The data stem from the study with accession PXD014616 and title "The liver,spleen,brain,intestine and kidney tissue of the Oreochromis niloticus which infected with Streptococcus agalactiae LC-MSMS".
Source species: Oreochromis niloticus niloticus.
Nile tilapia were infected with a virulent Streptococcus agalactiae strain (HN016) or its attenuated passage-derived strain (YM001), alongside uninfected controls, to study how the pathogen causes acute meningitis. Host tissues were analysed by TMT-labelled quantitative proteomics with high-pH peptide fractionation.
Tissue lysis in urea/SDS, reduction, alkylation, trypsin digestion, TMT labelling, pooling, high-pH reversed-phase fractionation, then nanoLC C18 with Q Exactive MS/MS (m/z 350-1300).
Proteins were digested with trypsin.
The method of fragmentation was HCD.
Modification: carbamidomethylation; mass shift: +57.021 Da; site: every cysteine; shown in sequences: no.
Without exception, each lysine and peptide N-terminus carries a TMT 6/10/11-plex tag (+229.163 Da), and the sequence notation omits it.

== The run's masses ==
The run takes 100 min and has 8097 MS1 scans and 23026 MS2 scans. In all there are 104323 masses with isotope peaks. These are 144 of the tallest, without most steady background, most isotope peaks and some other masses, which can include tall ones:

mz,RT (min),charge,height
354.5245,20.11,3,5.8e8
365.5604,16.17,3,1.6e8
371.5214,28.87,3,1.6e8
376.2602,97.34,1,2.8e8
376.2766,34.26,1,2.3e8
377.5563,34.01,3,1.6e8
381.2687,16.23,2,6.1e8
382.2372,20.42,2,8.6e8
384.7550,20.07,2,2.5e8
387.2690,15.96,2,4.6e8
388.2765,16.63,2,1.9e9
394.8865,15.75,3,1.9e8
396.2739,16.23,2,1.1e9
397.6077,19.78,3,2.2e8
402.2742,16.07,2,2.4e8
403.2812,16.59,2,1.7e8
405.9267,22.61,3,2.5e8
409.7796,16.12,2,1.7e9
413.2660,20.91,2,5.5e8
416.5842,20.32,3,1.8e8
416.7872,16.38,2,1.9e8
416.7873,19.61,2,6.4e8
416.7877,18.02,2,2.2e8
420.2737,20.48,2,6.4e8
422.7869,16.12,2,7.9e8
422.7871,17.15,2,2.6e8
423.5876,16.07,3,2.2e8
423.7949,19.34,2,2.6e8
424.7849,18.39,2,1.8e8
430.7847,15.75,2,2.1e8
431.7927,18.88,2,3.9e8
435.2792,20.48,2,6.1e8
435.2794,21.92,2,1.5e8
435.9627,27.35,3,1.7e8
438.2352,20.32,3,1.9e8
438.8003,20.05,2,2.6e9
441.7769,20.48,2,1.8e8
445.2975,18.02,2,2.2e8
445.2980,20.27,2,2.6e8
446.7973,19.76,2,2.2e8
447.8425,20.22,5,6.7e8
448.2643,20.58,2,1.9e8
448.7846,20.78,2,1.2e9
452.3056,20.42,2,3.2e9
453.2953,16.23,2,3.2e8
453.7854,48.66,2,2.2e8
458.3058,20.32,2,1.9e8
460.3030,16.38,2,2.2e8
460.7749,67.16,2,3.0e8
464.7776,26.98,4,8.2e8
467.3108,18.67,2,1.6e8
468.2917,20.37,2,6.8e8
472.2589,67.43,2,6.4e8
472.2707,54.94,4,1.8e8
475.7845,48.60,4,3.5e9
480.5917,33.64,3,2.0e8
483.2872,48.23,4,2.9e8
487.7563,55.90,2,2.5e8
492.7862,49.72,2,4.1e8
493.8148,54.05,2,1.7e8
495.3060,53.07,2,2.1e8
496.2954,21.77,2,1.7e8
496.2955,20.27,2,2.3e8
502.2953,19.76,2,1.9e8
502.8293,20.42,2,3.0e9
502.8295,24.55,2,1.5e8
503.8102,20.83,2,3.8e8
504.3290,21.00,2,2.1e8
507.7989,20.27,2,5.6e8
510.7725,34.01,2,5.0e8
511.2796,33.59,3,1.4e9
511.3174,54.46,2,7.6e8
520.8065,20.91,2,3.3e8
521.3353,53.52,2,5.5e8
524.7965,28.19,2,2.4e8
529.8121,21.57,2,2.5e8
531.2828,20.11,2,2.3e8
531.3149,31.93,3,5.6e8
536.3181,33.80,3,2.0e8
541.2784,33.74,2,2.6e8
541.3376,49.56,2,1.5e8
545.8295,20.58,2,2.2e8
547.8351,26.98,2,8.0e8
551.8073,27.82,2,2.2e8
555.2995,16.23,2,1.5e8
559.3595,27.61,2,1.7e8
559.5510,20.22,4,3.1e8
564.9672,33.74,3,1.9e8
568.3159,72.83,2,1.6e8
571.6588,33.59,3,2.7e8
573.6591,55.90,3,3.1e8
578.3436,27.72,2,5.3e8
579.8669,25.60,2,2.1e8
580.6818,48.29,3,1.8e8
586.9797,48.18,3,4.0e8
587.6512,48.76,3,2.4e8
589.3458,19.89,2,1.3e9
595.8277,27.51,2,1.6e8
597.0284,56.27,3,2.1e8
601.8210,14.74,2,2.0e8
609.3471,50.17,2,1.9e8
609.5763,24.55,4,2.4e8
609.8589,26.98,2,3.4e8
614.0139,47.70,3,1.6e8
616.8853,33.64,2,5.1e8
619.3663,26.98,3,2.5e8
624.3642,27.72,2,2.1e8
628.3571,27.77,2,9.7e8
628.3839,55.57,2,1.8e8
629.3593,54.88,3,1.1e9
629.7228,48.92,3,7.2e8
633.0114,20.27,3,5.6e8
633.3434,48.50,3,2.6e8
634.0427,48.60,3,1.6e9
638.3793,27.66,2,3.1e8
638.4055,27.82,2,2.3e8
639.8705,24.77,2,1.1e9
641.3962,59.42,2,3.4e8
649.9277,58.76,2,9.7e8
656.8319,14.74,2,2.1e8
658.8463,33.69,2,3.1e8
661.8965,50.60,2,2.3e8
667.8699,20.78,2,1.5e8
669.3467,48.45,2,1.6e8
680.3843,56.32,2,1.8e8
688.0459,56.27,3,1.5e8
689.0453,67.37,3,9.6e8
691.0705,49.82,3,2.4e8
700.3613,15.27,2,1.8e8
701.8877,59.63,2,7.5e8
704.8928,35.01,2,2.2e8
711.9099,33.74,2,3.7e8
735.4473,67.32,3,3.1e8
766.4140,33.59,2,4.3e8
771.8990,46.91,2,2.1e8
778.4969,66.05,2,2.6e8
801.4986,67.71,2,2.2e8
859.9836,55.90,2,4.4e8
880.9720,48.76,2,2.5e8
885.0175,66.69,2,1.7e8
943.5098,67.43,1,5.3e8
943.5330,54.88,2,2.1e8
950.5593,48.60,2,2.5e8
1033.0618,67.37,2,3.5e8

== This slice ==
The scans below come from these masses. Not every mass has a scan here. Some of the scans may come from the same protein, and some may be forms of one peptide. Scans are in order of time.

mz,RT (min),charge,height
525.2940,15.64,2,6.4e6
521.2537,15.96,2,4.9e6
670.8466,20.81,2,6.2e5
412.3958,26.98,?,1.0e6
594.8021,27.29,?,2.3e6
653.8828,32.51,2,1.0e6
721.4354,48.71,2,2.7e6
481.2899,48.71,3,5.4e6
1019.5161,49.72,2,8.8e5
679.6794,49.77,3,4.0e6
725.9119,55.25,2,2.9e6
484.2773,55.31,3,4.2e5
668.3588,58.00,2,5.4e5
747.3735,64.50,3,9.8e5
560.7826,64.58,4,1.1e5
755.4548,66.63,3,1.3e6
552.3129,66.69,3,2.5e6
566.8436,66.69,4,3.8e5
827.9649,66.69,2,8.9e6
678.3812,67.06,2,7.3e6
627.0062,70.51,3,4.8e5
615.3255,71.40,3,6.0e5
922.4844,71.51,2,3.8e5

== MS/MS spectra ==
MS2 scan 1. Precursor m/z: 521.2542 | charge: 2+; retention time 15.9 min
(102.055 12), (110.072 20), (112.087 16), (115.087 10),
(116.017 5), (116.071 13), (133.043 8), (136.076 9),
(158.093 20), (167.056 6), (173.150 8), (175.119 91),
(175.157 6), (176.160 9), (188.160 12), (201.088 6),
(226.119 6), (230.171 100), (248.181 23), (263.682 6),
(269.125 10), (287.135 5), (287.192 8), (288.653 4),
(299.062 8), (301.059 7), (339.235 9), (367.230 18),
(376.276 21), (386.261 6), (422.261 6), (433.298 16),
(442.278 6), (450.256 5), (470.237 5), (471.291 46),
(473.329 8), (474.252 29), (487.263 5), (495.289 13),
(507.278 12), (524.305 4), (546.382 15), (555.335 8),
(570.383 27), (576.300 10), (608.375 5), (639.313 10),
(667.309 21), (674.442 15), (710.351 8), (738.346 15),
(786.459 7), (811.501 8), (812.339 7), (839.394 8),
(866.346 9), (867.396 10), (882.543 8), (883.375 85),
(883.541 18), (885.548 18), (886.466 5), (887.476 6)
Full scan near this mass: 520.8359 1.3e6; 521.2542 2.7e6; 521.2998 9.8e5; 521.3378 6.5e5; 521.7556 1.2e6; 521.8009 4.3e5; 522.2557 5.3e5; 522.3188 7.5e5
Top hit: GYGCAER
Est. probability: 0.98
Other candidates: none in contention
Annotated peaks:
imm(E): 102.055
imm(R-NH3): 112.087
imm(C(cam)): 133.043
imm(Y): 136.076
y1-NH3: 158.093
y1: 175.119
intact tag: 230.171
y2-NH3: 287.135
b1: 287.192
a2: 422.261
b2: 450.256
b3: 507.278
a4: 639.313
b4: 667.309
a5: 710.351
b5: 738.346
a6: 839.394
b6: 867.396

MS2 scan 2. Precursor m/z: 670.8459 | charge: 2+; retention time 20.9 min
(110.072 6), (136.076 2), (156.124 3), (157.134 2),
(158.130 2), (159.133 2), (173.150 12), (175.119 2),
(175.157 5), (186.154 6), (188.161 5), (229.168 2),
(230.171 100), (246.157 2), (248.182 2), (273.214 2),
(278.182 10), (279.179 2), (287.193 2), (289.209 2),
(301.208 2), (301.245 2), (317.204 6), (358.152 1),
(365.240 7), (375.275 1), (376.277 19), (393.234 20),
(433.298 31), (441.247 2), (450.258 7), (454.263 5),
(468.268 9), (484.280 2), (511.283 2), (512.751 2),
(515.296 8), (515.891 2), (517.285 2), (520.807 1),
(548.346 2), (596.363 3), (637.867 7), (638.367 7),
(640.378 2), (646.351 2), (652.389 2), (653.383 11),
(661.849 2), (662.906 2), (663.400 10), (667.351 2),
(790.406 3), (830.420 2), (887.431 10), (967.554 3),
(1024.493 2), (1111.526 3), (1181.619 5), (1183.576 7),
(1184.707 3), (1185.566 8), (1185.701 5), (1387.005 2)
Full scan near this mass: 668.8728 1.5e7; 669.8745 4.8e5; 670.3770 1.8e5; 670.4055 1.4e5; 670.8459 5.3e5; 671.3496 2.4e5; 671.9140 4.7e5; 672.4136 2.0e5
Top hit: SHGYMCK
Est. probability: 0.75
Other candidates: none in contention
Annotated peaks:
imm(H): 110.072
imm(Y): 136.076
intact tag: 230.171
a1: 289.209
b1: 317.204
y1: 376.277
b2: 454.263
b3: 511.283
y6++: 512.751
precursor-H2O++: 661.849
y3: 667.351
y4: 830.420
y5: 887.431
y6: 1024.493

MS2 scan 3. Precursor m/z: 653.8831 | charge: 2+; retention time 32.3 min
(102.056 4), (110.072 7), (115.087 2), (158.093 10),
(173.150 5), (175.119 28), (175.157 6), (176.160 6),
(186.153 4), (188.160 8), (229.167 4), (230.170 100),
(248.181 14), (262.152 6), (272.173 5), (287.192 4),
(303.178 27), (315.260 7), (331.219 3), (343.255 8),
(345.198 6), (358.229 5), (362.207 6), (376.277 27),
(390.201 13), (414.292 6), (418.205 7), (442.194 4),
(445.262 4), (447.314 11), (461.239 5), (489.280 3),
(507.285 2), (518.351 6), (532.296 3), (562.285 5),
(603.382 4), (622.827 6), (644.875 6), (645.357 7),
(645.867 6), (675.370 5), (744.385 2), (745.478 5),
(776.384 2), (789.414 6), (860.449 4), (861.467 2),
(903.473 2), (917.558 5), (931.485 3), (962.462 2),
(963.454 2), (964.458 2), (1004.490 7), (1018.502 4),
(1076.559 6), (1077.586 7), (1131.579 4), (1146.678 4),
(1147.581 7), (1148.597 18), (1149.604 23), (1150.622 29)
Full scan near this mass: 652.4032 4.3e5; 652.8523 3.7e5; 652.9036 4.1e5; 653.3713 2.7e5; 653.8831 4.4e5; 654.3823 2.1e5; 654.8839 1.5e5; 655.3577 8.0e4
Top hit: CATLNAAK
Est. probability: 0.99
Other candidates: none in contention
Annotated peaks:
intact tag: 230.170
a1: 362.207
y1: 376.277
b1: 390.201
y2: 447.314
b2: 461.239
y3: 518.351
b3: 562.285
precursor-H2O++: 644.875
b4: 675.370
y5: 745.478
b5: 789.414
b6: 860.449
y7: 917.558
b7: 931.485

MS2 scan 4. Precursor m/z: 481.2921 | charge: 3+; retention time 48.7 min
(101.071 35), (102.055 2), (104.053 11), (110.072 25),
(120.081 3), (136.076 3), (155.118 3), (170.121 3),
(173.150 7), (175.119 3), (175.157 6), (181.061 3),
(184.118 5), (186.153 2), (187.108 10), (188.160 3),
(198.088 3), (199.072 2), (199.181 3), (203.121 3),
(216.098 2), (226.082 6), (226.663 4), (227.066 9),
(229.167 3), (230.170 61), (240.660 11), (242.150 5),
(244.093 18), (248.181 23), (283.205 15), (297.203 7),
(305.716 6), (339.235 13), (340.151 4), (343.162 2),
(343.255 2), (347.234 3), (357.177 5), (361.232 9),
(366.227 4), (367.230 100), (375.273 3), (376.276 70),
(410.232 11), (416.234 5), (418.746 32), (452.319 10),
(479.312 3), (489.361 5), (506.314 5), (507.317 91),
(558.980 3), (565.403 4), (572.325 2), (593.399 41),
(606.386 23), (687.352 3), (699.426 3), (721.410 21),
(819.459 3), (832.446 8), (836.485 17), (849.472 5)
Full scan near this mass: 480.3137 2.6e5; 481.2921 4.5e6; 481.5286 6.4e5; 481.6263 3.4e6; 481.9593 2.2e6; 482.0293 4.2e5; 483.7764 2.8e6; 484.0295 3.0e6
Top hit: HLLQDVMK
Est. probability: 0.99
Other candidates: none in contention
Annotated peaks:
imm(Q): 101.071
imm(M): 104.053
imm(H): 110.072
b1++: 184.118
QD-CO internal: 216.098
intact tag: 230.170
b2++: 240.660
LQ internal: 242.150
QD internal: 244.093
b3++: 297.203
a1: 339.235
QDV internal: 343.162
LQD internal: 357.177
b4++: 361.232
b1: 367.230
y1: 376.276
b5-NH3++: 410.232
y5-H2O++: 416.234
b5++: 418.746
a2: 452.319
y2: 507.317
a3: 565.403
b3: 593.399
y3: 606.386
y4: 721.410
b5-NH3: 819.459
y5-NH3: 832.446
b5: 836.485
y5: 849.472

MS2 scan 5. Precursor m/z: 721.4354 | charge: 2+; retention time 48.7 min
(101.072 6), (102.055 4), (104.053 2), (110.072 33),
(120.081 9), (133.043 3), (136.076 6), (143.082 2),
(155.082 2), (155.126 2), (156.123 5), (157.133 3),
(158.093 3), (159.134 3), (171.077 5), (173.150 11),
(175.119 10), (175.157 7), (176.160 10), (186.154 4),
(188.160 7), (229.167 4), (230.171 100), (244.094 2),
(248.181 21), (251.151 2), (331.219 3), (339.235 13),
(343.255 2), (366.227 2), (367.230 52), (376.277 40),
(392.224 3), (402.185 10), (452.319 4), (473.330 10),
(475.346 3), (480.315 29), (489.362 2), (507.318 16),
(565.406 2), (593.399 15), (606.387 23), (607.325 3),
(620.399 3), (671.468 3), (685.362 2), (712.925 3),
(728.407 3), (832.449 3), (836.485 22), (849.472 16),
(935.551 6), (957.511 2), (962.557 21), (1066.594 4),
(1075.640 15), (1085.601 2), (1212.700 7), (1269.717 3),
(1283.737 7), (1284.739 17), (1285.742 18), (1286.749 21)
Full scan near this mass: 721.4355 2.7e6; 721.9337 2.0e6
Same neutral mass as scan 4, in a different charge state and at about the same time. The peaks in common include that scan's b1, b3, b5, y1, y2, y3 and y5.
Top hit: HLLQDVMK
Est. probability: 0.99
Other candidates: none in contention
Annotated peaks:
imm(Q): 101.072
imm(M): 104.053
imm(H): 110.072
intact tag: 230.171
QD internal: 244.094
a1: 339.235
b1: 367.230
y1: 376.277
a2: 452.319
b2: 480.315
y2: 507.318
a3: 565.406
b3: 593.399
y3: 606.387
precursor-NH3++: 712.925
y5-NH3: 832.449
b5: 836.485
y5: 849.472
b6: 935.551
y6: 962.557
b7: 1066.594
y7: 1075.640

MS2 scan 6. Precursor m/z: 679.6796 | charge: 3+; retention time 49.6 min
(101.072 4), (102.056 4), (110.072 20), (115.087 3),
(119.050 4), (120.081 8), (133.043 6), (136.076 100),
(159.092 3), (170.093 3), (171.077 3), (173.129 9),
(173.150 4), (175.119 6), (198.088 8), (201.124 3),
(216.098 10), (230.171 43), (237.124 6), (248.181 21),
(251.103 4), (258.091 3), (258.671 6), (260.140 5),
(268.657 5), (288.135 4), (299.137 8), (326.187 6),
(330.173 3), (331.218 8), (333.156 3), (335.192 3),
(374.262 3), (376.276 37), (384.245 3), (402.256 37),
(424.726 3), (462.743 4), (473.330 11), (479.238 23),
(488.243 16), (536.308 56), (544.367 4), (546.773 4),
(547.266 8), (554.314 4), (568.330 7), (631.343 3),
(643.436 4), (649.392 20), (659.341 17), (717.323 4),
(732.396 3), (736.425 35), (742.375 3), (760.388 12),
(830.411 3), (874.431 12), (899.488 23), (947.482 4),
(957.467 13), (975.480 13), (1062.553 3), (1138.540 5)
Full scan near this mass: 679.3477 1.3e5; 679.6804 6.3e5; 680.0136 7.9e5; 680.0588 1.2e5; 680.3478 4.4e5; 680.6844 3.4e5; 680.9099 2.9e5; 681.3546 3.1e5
Top hit: TAPCTNTYYSLCK
Est. probability: 0.99
Other candidates: none in contention
Annotated peaks:
imm(C(cam)): 133.043
imm(Y): 136.076
SL-CO internal: 173.129
TN-H2O internal: 198.088
SL internal: 201.124
TN internal: 216.098
intact tag: 230.171
YS internal: 251.103
PC internal: 258.091
y2++: 268.657
b1: 331.218
a2: 374.262
y1: 376.276
b2-H2O: 384.245
b2: 402.256
y2: 536.308
a4: 631.343
y3: 649.392
b4: 659.341
a5: 732.396
y4: 736.425
b5-H2O: 742.375
b5: 760.388
b6: 874.431
y5: 899.488
a7: 947.482
b7-H2O: 957.467
b7: 975.480
y6: 1062.553
b8: 1138.540

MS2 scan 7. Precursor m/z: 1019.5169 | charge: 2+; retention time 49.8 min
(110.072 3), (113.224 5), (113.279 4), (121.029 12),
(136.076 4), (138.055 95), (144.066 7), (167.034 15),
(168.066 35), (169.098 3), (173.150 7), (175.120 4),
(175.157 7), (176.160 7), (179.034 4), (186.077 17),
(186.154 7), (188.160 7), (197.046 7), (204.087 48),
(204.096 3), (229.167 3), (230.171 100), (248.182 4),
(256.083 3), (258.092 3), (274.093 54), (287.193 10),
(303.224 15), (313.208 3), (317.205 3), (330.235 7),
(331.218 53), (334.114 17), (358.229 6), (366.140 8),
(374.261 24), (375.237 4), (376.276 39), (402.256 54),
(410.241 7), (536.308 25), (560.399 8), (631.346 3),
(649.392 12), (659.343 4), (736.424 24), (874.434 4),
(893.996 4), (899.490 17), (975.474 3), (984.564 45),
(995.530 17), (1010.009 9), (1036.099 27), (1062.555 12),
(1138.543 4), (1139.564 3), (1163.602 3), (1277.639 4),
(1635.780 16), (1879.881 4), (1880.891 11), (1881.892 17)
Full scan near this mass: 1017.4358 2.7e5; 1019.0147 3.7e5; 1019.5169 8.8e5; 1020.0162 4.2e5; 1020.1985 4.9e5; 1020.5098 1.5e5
Top hit: TAPCTNTYYSLCK at M+1
Est. probability: 0.99
Other candidates: none in contention
Annotated peaks:
imm(Y): 136.076
intact tag: 230.171
a1: 303.224
b1: 331.218
a2: 374.261
y1: 376.276
b2: 402.256
y2: 536.308
a4: 631.346
y3: 649.392
b4: 659.343
y4: 736.424
b6: 874.434
y5: 899.490
b7: 975.474
precursor-H2O++: 1010.009
y6: 1062.555
b8: 1138.543
y7: 1163.602
y8: 1277.639
y11: 1635.780

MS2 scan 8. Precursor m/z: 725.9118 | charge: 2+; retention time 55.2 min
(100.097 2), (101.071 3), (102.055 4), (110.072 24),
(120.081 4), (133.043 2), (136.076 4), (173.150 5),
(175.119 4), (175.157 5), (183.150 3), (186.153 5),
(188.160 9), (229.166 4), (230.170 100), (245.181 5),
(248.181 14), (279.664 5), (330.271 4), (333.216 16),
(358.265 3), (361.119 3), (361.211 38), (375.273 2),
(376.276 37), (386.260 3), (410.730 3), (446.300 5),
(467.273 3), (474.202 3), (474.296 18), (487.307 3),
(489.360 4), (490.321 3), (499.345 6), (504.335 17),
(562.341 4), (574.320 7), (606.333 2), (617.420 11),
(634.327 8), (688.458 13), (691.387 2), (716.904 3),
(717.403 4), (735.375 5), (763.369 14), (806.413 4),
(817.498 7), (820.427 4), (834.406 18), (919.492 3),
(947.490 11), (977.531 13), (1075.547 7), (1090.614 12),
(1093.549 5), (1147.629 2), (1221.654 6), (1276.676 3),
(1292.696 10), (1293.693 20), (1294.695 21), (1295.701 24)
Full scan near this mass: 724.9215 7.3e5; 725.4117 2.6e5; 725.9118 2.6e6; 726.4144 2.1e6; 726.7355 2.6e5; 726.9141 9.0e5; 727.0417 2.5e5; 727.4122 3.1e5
Top hit: MICEALQK
Est. probability: 0.99
Other candidates: none in contention
Annotated peaks:
imm(Q): 101.071
imm(E): 102.055
imm(C(cam)): 133.043
intact tag: 230.170
a1: 333.216
y1-H2O: 358.265
CEA internal: 361.119
b1: 361.211
y1: 376.276
a2: 446.300
ICEA internal: 474.202
b2: 474.296
y2-NH3: 487.307
y2: 504.335
a3: 606.333
y3: 617.420
b3: 634.327
y4: 688.458
precursor-H2O++: 716.904
precursor-NH3++: 717.403
a4: 735.375
b4: 763.369
a5: 806.413
y5: 817.498
b5: 834.406
a6: 919.492
b6: 947.490
y6: 977.531
b7: 1075.547
y7: 1090.614

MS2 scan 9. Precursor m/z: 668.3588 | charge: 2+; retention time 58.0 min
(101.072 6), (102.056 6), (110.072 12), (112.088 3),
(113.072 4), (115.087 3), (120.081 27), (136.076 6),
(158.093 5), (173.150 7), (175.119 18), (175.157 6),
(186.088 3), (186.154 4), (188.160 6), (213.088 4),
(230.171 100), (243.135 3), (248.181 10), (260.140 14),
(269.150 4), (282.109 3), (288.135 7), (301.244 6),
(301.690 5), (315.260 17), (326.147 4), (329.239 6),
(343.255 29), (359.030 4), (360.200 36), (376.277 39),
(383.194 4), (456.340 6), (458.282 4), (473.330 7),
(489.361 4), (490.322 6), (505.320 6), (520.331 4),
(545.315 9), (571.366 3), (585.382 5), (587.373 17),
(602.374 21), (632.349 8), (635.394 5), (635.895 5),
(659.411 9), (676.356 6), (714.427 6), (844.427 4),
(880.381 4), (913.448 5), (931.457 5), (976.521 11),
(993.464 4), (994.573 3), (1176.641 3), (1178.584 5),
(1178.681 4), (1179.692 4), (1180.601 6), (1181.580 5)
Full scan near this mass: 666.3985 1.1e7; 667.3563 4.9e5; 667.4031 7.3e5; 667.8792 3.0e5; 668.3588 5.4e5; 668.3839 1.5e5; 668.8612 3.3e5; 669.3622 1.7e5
Top hit: LIEEFDGQR
Est. probability: 0.99
Other candidates: none in contention
Annotated peaks:
imm(Q): 101.072
imm(E): 102.056
imm(R-NH3): 112.088
imm(F): 120.081
y1-NH3: 158.093
y1: 175.119
intact tag: 230.171
a1: 315.260
b1: 343.255
y3: 360.200
b2: 456.340
b3: 585.382
b4: 714.427
y7: 880.381
b6: 976.521
y8: 993.464

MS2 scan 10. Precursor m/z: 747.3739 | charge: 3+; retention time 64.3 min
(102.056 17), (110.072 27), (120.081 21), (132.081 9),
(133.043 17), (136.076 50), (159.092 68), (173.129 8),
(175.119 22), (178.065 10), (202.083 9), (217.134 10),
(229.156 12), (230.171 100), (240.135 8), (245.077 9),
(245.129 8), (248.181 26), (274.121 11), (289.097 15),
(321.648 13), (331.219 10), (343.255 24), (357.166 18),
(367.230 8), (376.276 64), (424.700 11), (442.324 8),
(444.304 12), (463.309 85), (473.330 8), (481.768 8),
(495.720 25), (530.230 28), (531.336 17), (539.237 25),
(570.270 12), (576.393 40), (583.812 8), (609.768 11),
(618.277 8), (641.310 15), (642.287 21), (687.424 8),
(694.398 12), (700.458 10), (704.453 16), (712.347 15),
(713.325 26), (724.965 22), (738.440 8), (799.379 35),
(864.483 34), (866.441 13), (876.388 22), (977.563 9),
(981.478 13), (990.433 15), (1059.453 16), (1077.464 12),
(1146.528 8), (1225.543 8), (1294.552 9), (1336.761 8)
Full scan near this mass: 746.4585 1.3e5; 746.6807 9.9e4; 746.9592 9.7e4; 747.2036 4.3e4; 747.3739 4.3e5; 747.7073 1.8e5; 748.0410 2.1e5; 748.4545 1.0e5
Top hit: HCDAYNSWICQLSK
Est. probability: 0.99
Other candidates: none in contention
Annotated peaks:
imm(H): 110.072
imm(C(cam)): 133.043
imm(Y): 136.076
imm(W): 159.092
NS internal: 202.083
intact tag: 230.171
SW internal: 274.121
CQ internal: 289.097
b3++: 321.648
b4++: 357.166
b1: 367.230
y1: 376.276
y2: 463.309
b6++: 495.720
b7-H2O++: 530.230
b7++: 539.237
y3: 576.393
b3: 642.287
y4-NH3: 687.424
y4: 704.453
b4: 713.325
y5: 864.483
b5: 876.388
y6: 977.563
b6: 990.433
b7-H2O: 1059.453
b7: 1077.464

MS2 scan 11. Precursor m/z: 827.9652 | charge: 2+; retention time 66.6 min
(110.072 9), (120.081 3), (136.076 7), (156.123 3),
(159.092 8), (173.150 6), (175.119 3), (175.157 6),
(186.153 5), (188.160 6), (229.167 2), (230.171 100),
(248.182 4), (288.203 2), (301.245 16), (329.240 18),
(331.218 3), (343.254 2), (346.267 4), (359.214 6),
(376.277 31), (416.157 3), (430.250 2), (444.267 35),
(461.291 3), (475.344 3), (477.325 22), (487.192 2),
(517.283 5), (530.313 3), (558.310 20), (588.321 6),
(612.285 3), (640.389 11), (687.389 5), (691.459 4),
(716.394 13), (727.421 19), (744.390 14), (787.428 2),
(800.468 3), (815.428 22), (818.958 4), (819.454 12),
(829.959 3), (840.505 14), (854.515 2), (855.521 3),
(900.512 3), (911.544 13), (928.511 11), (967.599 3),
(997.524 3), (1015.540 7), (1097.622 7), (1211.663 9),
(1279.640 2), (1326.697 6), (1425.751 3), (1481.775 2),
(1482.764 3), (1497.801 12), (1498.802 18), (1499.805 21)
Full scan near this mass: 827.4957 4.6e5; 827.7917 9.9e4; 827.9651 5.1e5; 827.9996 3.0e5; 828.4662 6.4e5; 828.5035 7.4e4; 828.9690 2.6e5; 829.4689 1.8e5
Top hit: VDNWALSYTK
Est. probability: 0.99
Other candidates: none in contention
Annotated peaks:
imm(Y): 136.076
imm(W): 159.092
intact tag: 230.171
a1: 301.245
b1: 329.240
y1: 376.277
DNW internal: 416.157
b2: 444.267
y2: 477.325
DNWA internal: 487.192
a3: 530.313
b3: 558.310
y3: 640.389
a4: 716.394
y4: 727.421
b4: 744.390
a5: 787.428
b5: 815.428
precursor-H2O++: 818.958
precursor-NH3++: 819.454
y5: 840.505
a6: 900.512
y6: 911.544
b6: 928.511
b7: 1015.540
y7: 1097.622
y8: 1211.663
y9: 1326.697

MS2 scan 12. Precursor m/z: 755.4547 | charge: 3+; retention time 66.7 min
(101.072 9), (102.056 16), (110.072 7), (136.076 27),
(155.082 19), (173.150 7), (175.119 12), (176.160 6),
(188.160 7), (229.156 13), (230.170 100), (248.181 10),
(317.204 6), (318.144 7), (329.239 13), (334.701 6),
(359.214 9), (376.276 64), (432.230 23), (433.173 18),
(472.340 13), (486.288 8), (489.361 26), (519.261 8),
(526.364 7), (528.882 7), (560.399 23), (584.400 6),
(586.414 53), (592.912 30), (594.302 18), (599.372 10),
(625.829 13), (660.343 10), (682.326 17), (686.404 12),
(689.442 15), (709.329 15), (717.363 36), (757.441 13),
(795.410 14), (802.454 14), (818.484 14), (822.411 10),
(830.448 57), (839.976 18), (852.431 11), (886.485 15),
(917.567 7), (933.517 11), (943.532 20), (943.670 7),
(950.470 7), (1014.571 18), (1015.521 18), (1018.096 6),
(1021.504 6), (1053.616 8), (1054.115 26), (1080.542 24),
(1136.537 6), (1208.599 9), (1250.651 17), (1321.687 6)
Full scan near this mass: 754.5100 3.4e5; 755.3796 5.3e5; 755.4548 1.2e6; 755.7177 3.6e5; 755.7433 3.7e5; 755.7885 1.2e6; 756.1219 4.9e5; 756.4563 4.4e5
Top hit: SDSYLGLDQIKPLK
Est. probability: 0.99
Other candidates: none in contention
Annotated peaks:
imm(Q): 101.072
imm(Y): 136.076
intact tag: 230.170
b1: 317.204
y1: 376.276
b2: 432.230
y4++: 472.340
y2: 489.361
b3: 519.261
y5++: 528.882
y6-NH3++: 584.400
y3: 586.414
y6++: 592.912
b4: 682.326
b5: 795.410
b11++: 839.976
b6: 852.431
y4: 943.670
b8: 1080.542
b9: 1208.599
b10: 1321.687

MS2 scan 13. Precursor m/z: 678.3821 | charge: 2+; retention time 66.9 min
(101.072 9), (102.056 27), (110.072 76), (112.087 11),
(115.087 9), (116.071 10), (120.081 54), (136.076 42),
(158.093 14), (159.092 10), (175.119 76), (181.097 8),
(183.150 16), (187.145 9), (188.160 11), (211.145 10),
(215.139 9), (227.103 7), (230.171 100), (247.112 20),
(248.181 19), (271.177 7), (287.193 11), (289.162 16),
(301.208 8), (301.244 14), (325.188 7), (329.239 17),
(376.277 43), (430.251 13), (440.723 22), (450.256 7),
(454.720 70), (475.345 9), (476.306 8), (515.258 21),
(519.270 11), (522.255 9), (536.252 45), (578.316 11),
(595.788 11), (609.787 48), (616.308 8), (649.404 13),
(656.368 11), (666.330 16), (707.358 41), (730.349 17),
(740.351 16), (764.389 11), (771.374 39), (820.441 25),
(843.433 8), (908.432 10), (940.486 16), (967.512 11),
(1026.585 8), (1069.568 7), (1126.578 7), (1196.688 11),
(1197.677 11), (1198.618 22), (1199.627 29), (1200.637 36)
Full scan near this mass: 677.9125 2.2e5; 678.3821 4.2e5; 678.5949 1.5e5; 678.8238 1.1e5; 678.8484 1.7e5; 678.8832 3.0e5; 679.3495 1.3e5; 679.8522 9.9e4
Top hit: GYQEIFTLR
Est. probability: 0.99
Other candidates: none in contention
Annotated peaks:
imm(Q): 101.072
imm(E): 102.056
imm(R-NH3): 112.087
imm(F): 120.081
imm(Y): 136.076
y1-NH3: 158.093
y1: 175.119
intact tag: 230.171
y2-NH3: 271.177
b1: 287.193
b2: 450.256
b3: 578.316
y5: 649.404
b4: 707.358
b5: 820.441
b6: 967.512
y8: 1069.568

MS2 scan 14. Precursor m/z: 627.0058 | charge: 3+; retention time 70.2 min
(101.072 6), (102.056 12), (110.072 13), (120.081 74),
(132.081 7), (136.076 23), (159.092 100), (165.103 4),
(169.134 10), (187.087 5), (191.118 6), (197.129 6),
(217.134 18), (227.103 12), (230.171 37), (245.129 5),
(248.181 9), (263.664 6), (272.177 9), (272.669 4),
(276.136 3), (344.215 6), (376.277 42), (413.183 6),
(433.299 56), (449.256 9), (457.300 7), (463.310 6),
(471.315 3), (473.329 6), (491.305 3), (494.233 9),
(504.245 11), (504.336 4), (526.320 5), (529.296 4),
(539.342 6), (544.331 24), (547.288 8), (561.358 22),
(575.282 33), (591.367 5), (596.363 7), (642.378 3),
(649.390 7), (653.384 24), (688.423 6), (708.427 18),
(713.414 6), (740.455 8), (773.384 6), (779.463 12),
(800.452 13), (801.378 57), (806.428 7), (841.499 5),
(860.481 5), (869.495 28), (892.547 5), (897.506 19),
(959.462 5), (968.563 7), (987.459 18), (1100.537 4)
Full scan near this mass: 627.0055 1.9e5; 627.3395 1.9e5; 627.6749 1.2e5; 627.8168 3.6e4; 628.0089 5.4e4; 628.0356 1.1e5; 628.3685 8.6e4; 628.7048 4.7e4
Top hit: GGCAPEWLAFQGK
Est. probability: 0.99
Other candidates: none in contention
Annotated peaks:
imm(Q): 101.072
imm(E): 102.056
imm(F): 120.081
imm(W): 159.092
PE internal: 227.103
intact tag: 230.171
y3-NH3++: 272.669
FQ internal: 276.136
b2: 344.215
y1: 376.277
PEW internal: 413.183
y2: 433.299
b3: 504.245
y3-NH3: 544.331
a4: 547.288
y3: 561.358
b4: 575.282
y4: 708.427
a6: 773.384
y5: 779.463
b6: 801.378
y6: 892.547
a7: 959.462
b7: 987.459
b8: 1100.537

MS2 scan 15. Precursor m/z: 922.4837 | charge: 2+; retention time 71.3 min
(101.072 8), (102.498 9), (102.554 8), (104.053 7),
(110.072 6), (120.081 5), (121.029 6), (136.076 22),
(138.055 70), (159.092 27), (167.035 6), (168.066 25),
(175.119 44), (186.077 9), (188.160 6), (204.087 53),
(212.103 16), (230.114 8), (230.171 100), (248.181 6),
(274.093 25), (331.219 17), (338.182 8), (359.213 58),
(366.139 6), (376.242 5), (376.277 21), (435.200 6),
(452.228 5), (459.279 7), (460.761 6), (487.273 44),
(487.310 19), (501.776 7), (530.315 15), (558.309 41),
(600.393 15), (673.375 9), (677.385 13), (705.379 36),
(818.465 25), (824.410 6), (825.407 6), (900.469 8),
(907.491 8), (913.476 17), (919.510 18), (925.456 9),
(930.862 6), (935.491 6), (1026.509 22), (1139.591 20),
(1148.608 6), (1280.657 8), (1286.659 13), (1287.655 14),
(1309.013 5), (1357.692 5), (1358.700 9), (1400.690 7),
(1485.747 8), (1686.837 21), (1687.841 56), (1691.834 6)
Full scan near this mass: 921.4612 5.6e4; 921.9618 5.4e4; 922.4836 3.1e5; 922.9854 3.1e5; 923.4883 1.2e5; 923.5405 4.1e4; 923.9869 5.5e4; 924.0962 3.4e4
Top hit: EQAFLTTQMLNYR
Est. probability: 0.99
Other candidates: none in contention
Annotated peaks:
imm(Q): 101.072
imm(M): 104.053
imm(F): 120.081
imm(Y): 136.076
y1: 175.119
TQ-H2O internal: 212.103
TQ internal: 230.114
intact tag: 230.171
a1: 331.219
y2: 338.182
b1: 359.213
y3-NH3: 435.200
y3: 452.228
a2: 459.279
b2: 487.273
a3: 530.315
b3: 558.309
a4: 677.385
b4: 705.379
b5: 818.465
y6: 824.410
y6 M+1: 825.407
precursor-H2O++: 913.476
b6: 919.510
y7: 925.456
y8: 1026.509
y9: 1139.591
b8: 1148.608
y10: 1286.659
y10 M+1: 1287.655
y11: 1357.692
y12: 1485.747

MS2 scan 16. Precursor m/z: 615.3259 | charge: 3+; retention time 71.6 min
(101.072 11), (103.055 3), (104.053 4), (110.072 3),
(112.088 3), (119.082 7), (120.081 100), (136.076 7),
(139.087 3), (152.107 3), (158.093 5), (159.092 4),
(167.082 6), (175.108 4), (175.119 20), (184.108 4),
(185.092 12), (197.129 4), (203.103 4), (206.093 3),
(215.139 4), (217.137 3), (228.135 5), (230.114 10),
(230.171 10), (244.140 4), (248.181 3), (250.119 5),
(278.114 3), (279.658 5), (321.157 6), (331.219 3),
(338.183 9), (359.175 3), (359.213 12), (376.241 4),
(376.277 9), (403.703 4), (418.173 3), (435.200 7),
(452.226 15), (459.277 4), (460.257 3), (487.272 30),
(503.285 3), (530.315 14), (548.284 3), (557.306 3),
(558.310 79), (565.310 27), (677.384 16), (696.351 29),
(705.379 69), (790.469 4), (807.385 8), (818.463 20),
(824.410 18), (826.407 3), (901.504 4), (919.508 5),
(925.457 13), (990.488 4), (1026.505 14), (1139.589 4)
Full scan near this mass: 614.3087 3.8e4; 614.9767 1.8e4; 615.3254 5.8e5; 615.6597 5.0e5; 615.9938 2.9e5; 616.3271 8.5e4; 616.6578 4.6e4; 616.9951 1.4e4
The same neutral mass as scan 15, at another charge and at about the same time. The peaks in common include that scan's b6, y1, y2, y3, y6, y7, y8 and y9.
Top hit: EQAFLTTQMLNYR
Est. probability: 0.99
Other candidates: none in contention
Annotated peaks:
imm(Q): 101.072
imm(M): 104.053
imm(R-NH3): 112.088
imm(F): 120.081
imm(Y): 136.076
y1-NH3: 158.093
TT-CO internal: 175.108
y1: 175.119
TT-H2O internal: 185.092
LT-H2O internal: 197.129
TT internal: 203.103
LT internal: 215.139
LN internal: 228.135
TQ internal: 230.114
intact tag: 230.171
NY-CO internal: 250.119
NY internal: 278.114
y2-NH3: 321.157
a1: 331.219
y2: 338.183
MLN internal: 359.175
b1: 359.213
y3-NH3: 435.200
y3: 452.226
a2: 459.277
QAFL internal: 460.257
b2: 487.272
a3: 530.315
y4-NH3: 548.284
b3: 558.310
y4: 565.310
a4: 677.384
y5: 696.351
b4: 705.379
a5: 790.469
y6-NH3: 807.385
b5: 818.463
y6: 824.410
b6-H2O: 901.504
b6: 919.508
y7: 925.457
y8: 1026.505
y9: 1139.589

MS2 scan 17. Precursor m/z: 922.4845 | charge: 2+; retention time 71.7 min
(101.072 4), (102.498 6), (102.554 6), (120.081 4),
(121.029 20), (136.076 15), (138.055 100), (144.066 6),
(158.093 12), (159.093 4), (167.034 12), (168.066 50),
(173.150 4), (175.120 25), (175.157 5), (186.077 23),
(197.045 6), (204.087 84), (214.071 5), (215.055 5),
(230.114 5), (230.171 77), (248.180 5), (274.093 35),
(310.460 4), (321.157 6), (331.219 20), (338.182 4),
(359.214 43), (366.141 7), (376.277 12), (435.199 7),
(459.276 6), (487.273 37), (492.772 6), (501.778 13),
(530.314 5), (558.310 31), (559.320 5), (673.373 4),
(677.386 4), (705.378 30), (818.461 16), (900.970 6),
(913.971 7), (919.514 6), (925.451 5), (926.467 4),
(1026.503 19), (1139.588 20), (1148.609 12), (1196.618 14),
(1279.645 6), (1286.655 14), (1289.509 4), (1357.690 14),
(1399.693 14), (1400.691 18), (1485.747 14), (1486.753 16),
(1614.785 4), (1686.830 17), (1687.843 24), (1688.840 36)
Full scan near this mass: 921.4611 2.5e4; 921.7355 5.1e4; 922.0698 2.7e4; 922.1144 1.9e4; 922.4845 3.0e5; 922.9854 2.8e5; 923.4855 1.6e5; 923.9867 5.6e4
The same neutral mass as scan 16, at another charge and at about the same time. Shared peaks include that scan's b4, b5, b6, y1, y2, y7, y8 and y9.
Top hit: EQAFLTTQMLNYR
Est. probability: 0.99
Other candidates: none in contention
Annotated peaks:
imm(Q): 101.072
imm(F): 120.081
imm(Y): 136.076
y1-NH3: 158.093
y1: 175.120
intact tag: 230.171
y2-NH3: 321.157
a1: 331.219
y2: 338.182
b1: 359.214
y3-NH3: 435.199
a2: 459.276
b2: 487.273
a3: 530.314
b3: 558.310
a4: 677.386
b4: 705.378
b5: 818.461
precursor-NH3++: 913.971
b6: 919.514
y7: 925.451
y8: 1026.503
y9: 1139.588
b8: 1148.609
b9: 1279.645
y10: 1286.655
y11: 1357.690
y12: 1485.747
y12 M+1: 1486.753

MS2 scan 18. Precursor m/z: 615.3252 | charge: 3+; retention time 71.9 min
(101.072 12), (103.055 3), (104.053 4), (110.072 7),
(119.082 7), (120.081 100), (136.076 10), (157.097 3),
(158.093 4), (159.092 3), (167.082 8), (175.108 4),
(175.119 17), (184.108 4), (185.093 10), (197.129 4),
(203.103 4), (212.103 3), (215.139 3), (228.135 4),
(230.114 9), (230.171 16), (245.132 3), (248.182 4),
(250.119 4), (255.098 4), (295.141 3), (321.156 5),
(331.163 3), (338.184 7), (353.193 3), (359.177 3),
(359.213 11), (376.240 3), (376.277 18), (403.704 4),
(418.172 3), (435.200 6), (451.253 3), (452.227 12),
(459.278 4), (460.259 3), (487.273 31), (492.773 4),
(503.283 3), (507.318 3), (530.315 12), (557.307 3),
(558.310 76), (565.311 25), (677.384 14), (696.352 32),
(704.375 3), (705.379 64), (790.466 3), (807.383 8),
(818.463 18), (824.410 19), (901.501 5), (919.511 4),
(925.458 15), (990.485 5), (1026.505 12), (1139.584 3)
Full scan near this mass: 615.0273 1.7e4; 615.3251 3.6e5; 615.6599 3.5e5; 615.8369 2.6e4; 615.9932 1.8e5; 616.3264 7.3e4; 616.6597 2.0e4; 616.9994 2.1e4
The same neutral mass as scan 17, in a different charge state and at about the same time. Recurring here: that scan's b4, b5, b6, y1, y2, y7, y8 and y9.
Top hit: EQAFLTTQMLNYR
Est. probability: 0.99
Other candidates: none in contention
Annotated peaks:
imm(Q): 101.072
imm(M): 104.053
imm(F): 120.081
imm(Y): 136.076
y1-NH3: 158.093
TT-CO internal: 175.108
y1: 175.119
TT-H2O internal: 185.093
LT-H2O internal: 197.129
TT internal: 203.103
TQ-H2O internal: 212.103
LT internal: 215.139
LN internal: 228.135
TQ internal: 230.114
intact tag: 230.171
ML internal: 245.132
y2-NH3: 321.156
TTQ internal: 331.163
y2: 338.184
MLN internal: 359.177
b1: 359.213
y3-NH3: 435.200
y3: 452.227
a2: 459.278
QAFL internal: 460.259
b2: 487.273
a3: 530.315
b3: 558.310
y4: 565.311
a4: 677.384
y5: 696.352
b4: 705.379
a5: 790.466
y6-NH3: 807.383
b5: 818.463
y6: 824.410
b6-H2O: 901.501
b6: 919.511
y7: 925.458
y8: 1026.505
y9: 1139.584

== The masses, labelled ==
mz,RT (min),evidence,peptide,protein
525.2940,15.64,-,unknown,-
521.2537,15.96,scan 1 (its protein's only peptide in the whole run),GYGCAER,trypsin (I3JZT1) (rests on one peptide)
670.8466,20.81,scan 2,SHGYMCK (uncertain),"MRC1, if the peptide is right"
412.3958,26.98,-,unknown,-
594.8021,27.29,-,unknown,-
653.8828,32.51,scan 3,CATLNAAK,MRC1
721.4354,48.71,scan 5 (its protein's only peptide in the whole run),HLLQDVMK,CPVL (rests on one peptide)
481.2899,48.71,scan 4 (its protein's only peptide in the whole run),HLLQDVMK,CPVL (rests on one peptide)
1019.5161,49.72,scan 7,TAPCTNTYYSLCK at M+1,MRC1
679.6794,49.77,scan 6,TAPCTNTYYSLCK,MRC1
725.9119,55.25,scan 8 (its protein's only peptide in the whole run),MICEALQK,IMPA1 (rests on one peptide)
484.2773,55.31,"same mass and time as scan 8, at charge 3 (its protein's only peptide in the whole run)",MICEALQK,IMPA1 (rests on one peptide)
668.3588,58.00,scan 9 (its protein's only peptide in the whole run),LIEEFDGQR,ABHD16A (rests on one peptide)
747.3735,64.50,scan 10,HCDAYNSWICQLSK,MRC1
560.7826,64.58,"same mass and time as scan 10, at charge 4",HCDAYNSWICQLSK,MRC1
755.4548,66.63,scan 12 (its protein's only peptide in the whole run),SDSYLGLDQIKPLK,SEC63 (rests on one peptide)
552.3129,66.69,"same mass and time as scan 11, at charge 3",VDNWALSYTK,MRC1
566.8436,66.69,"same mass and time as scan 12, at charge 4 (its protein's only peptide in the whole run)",SDSYLGLDQIKPLK,SEC63 (rests on one peptide)
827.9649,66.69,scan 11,VDNWALSYTK,MRC1
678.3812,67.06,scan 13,GYQEIFTLR,MRC1
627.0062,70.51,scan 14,GGCAPEWLAFQGK,MRC1
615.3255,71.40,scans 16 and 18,EQAFLTTQMLNYR,MRC1
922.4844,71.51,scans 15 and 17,EQAFLTTQMLNYR,MRC1

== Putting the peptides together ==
- Scans 3, 6, 7, 10, 11, 13, 14, 15, 16, 17 and 18: 7 peptides of Macrophage mannose receptor 1 (MRC1, I3JFJ1). These scans cover residues 155-163, 316-323, 761-774, 932-944, 978-990, 1156-1165 and 1188-1200 of its 1772 residues. Scan 2 may belong here too.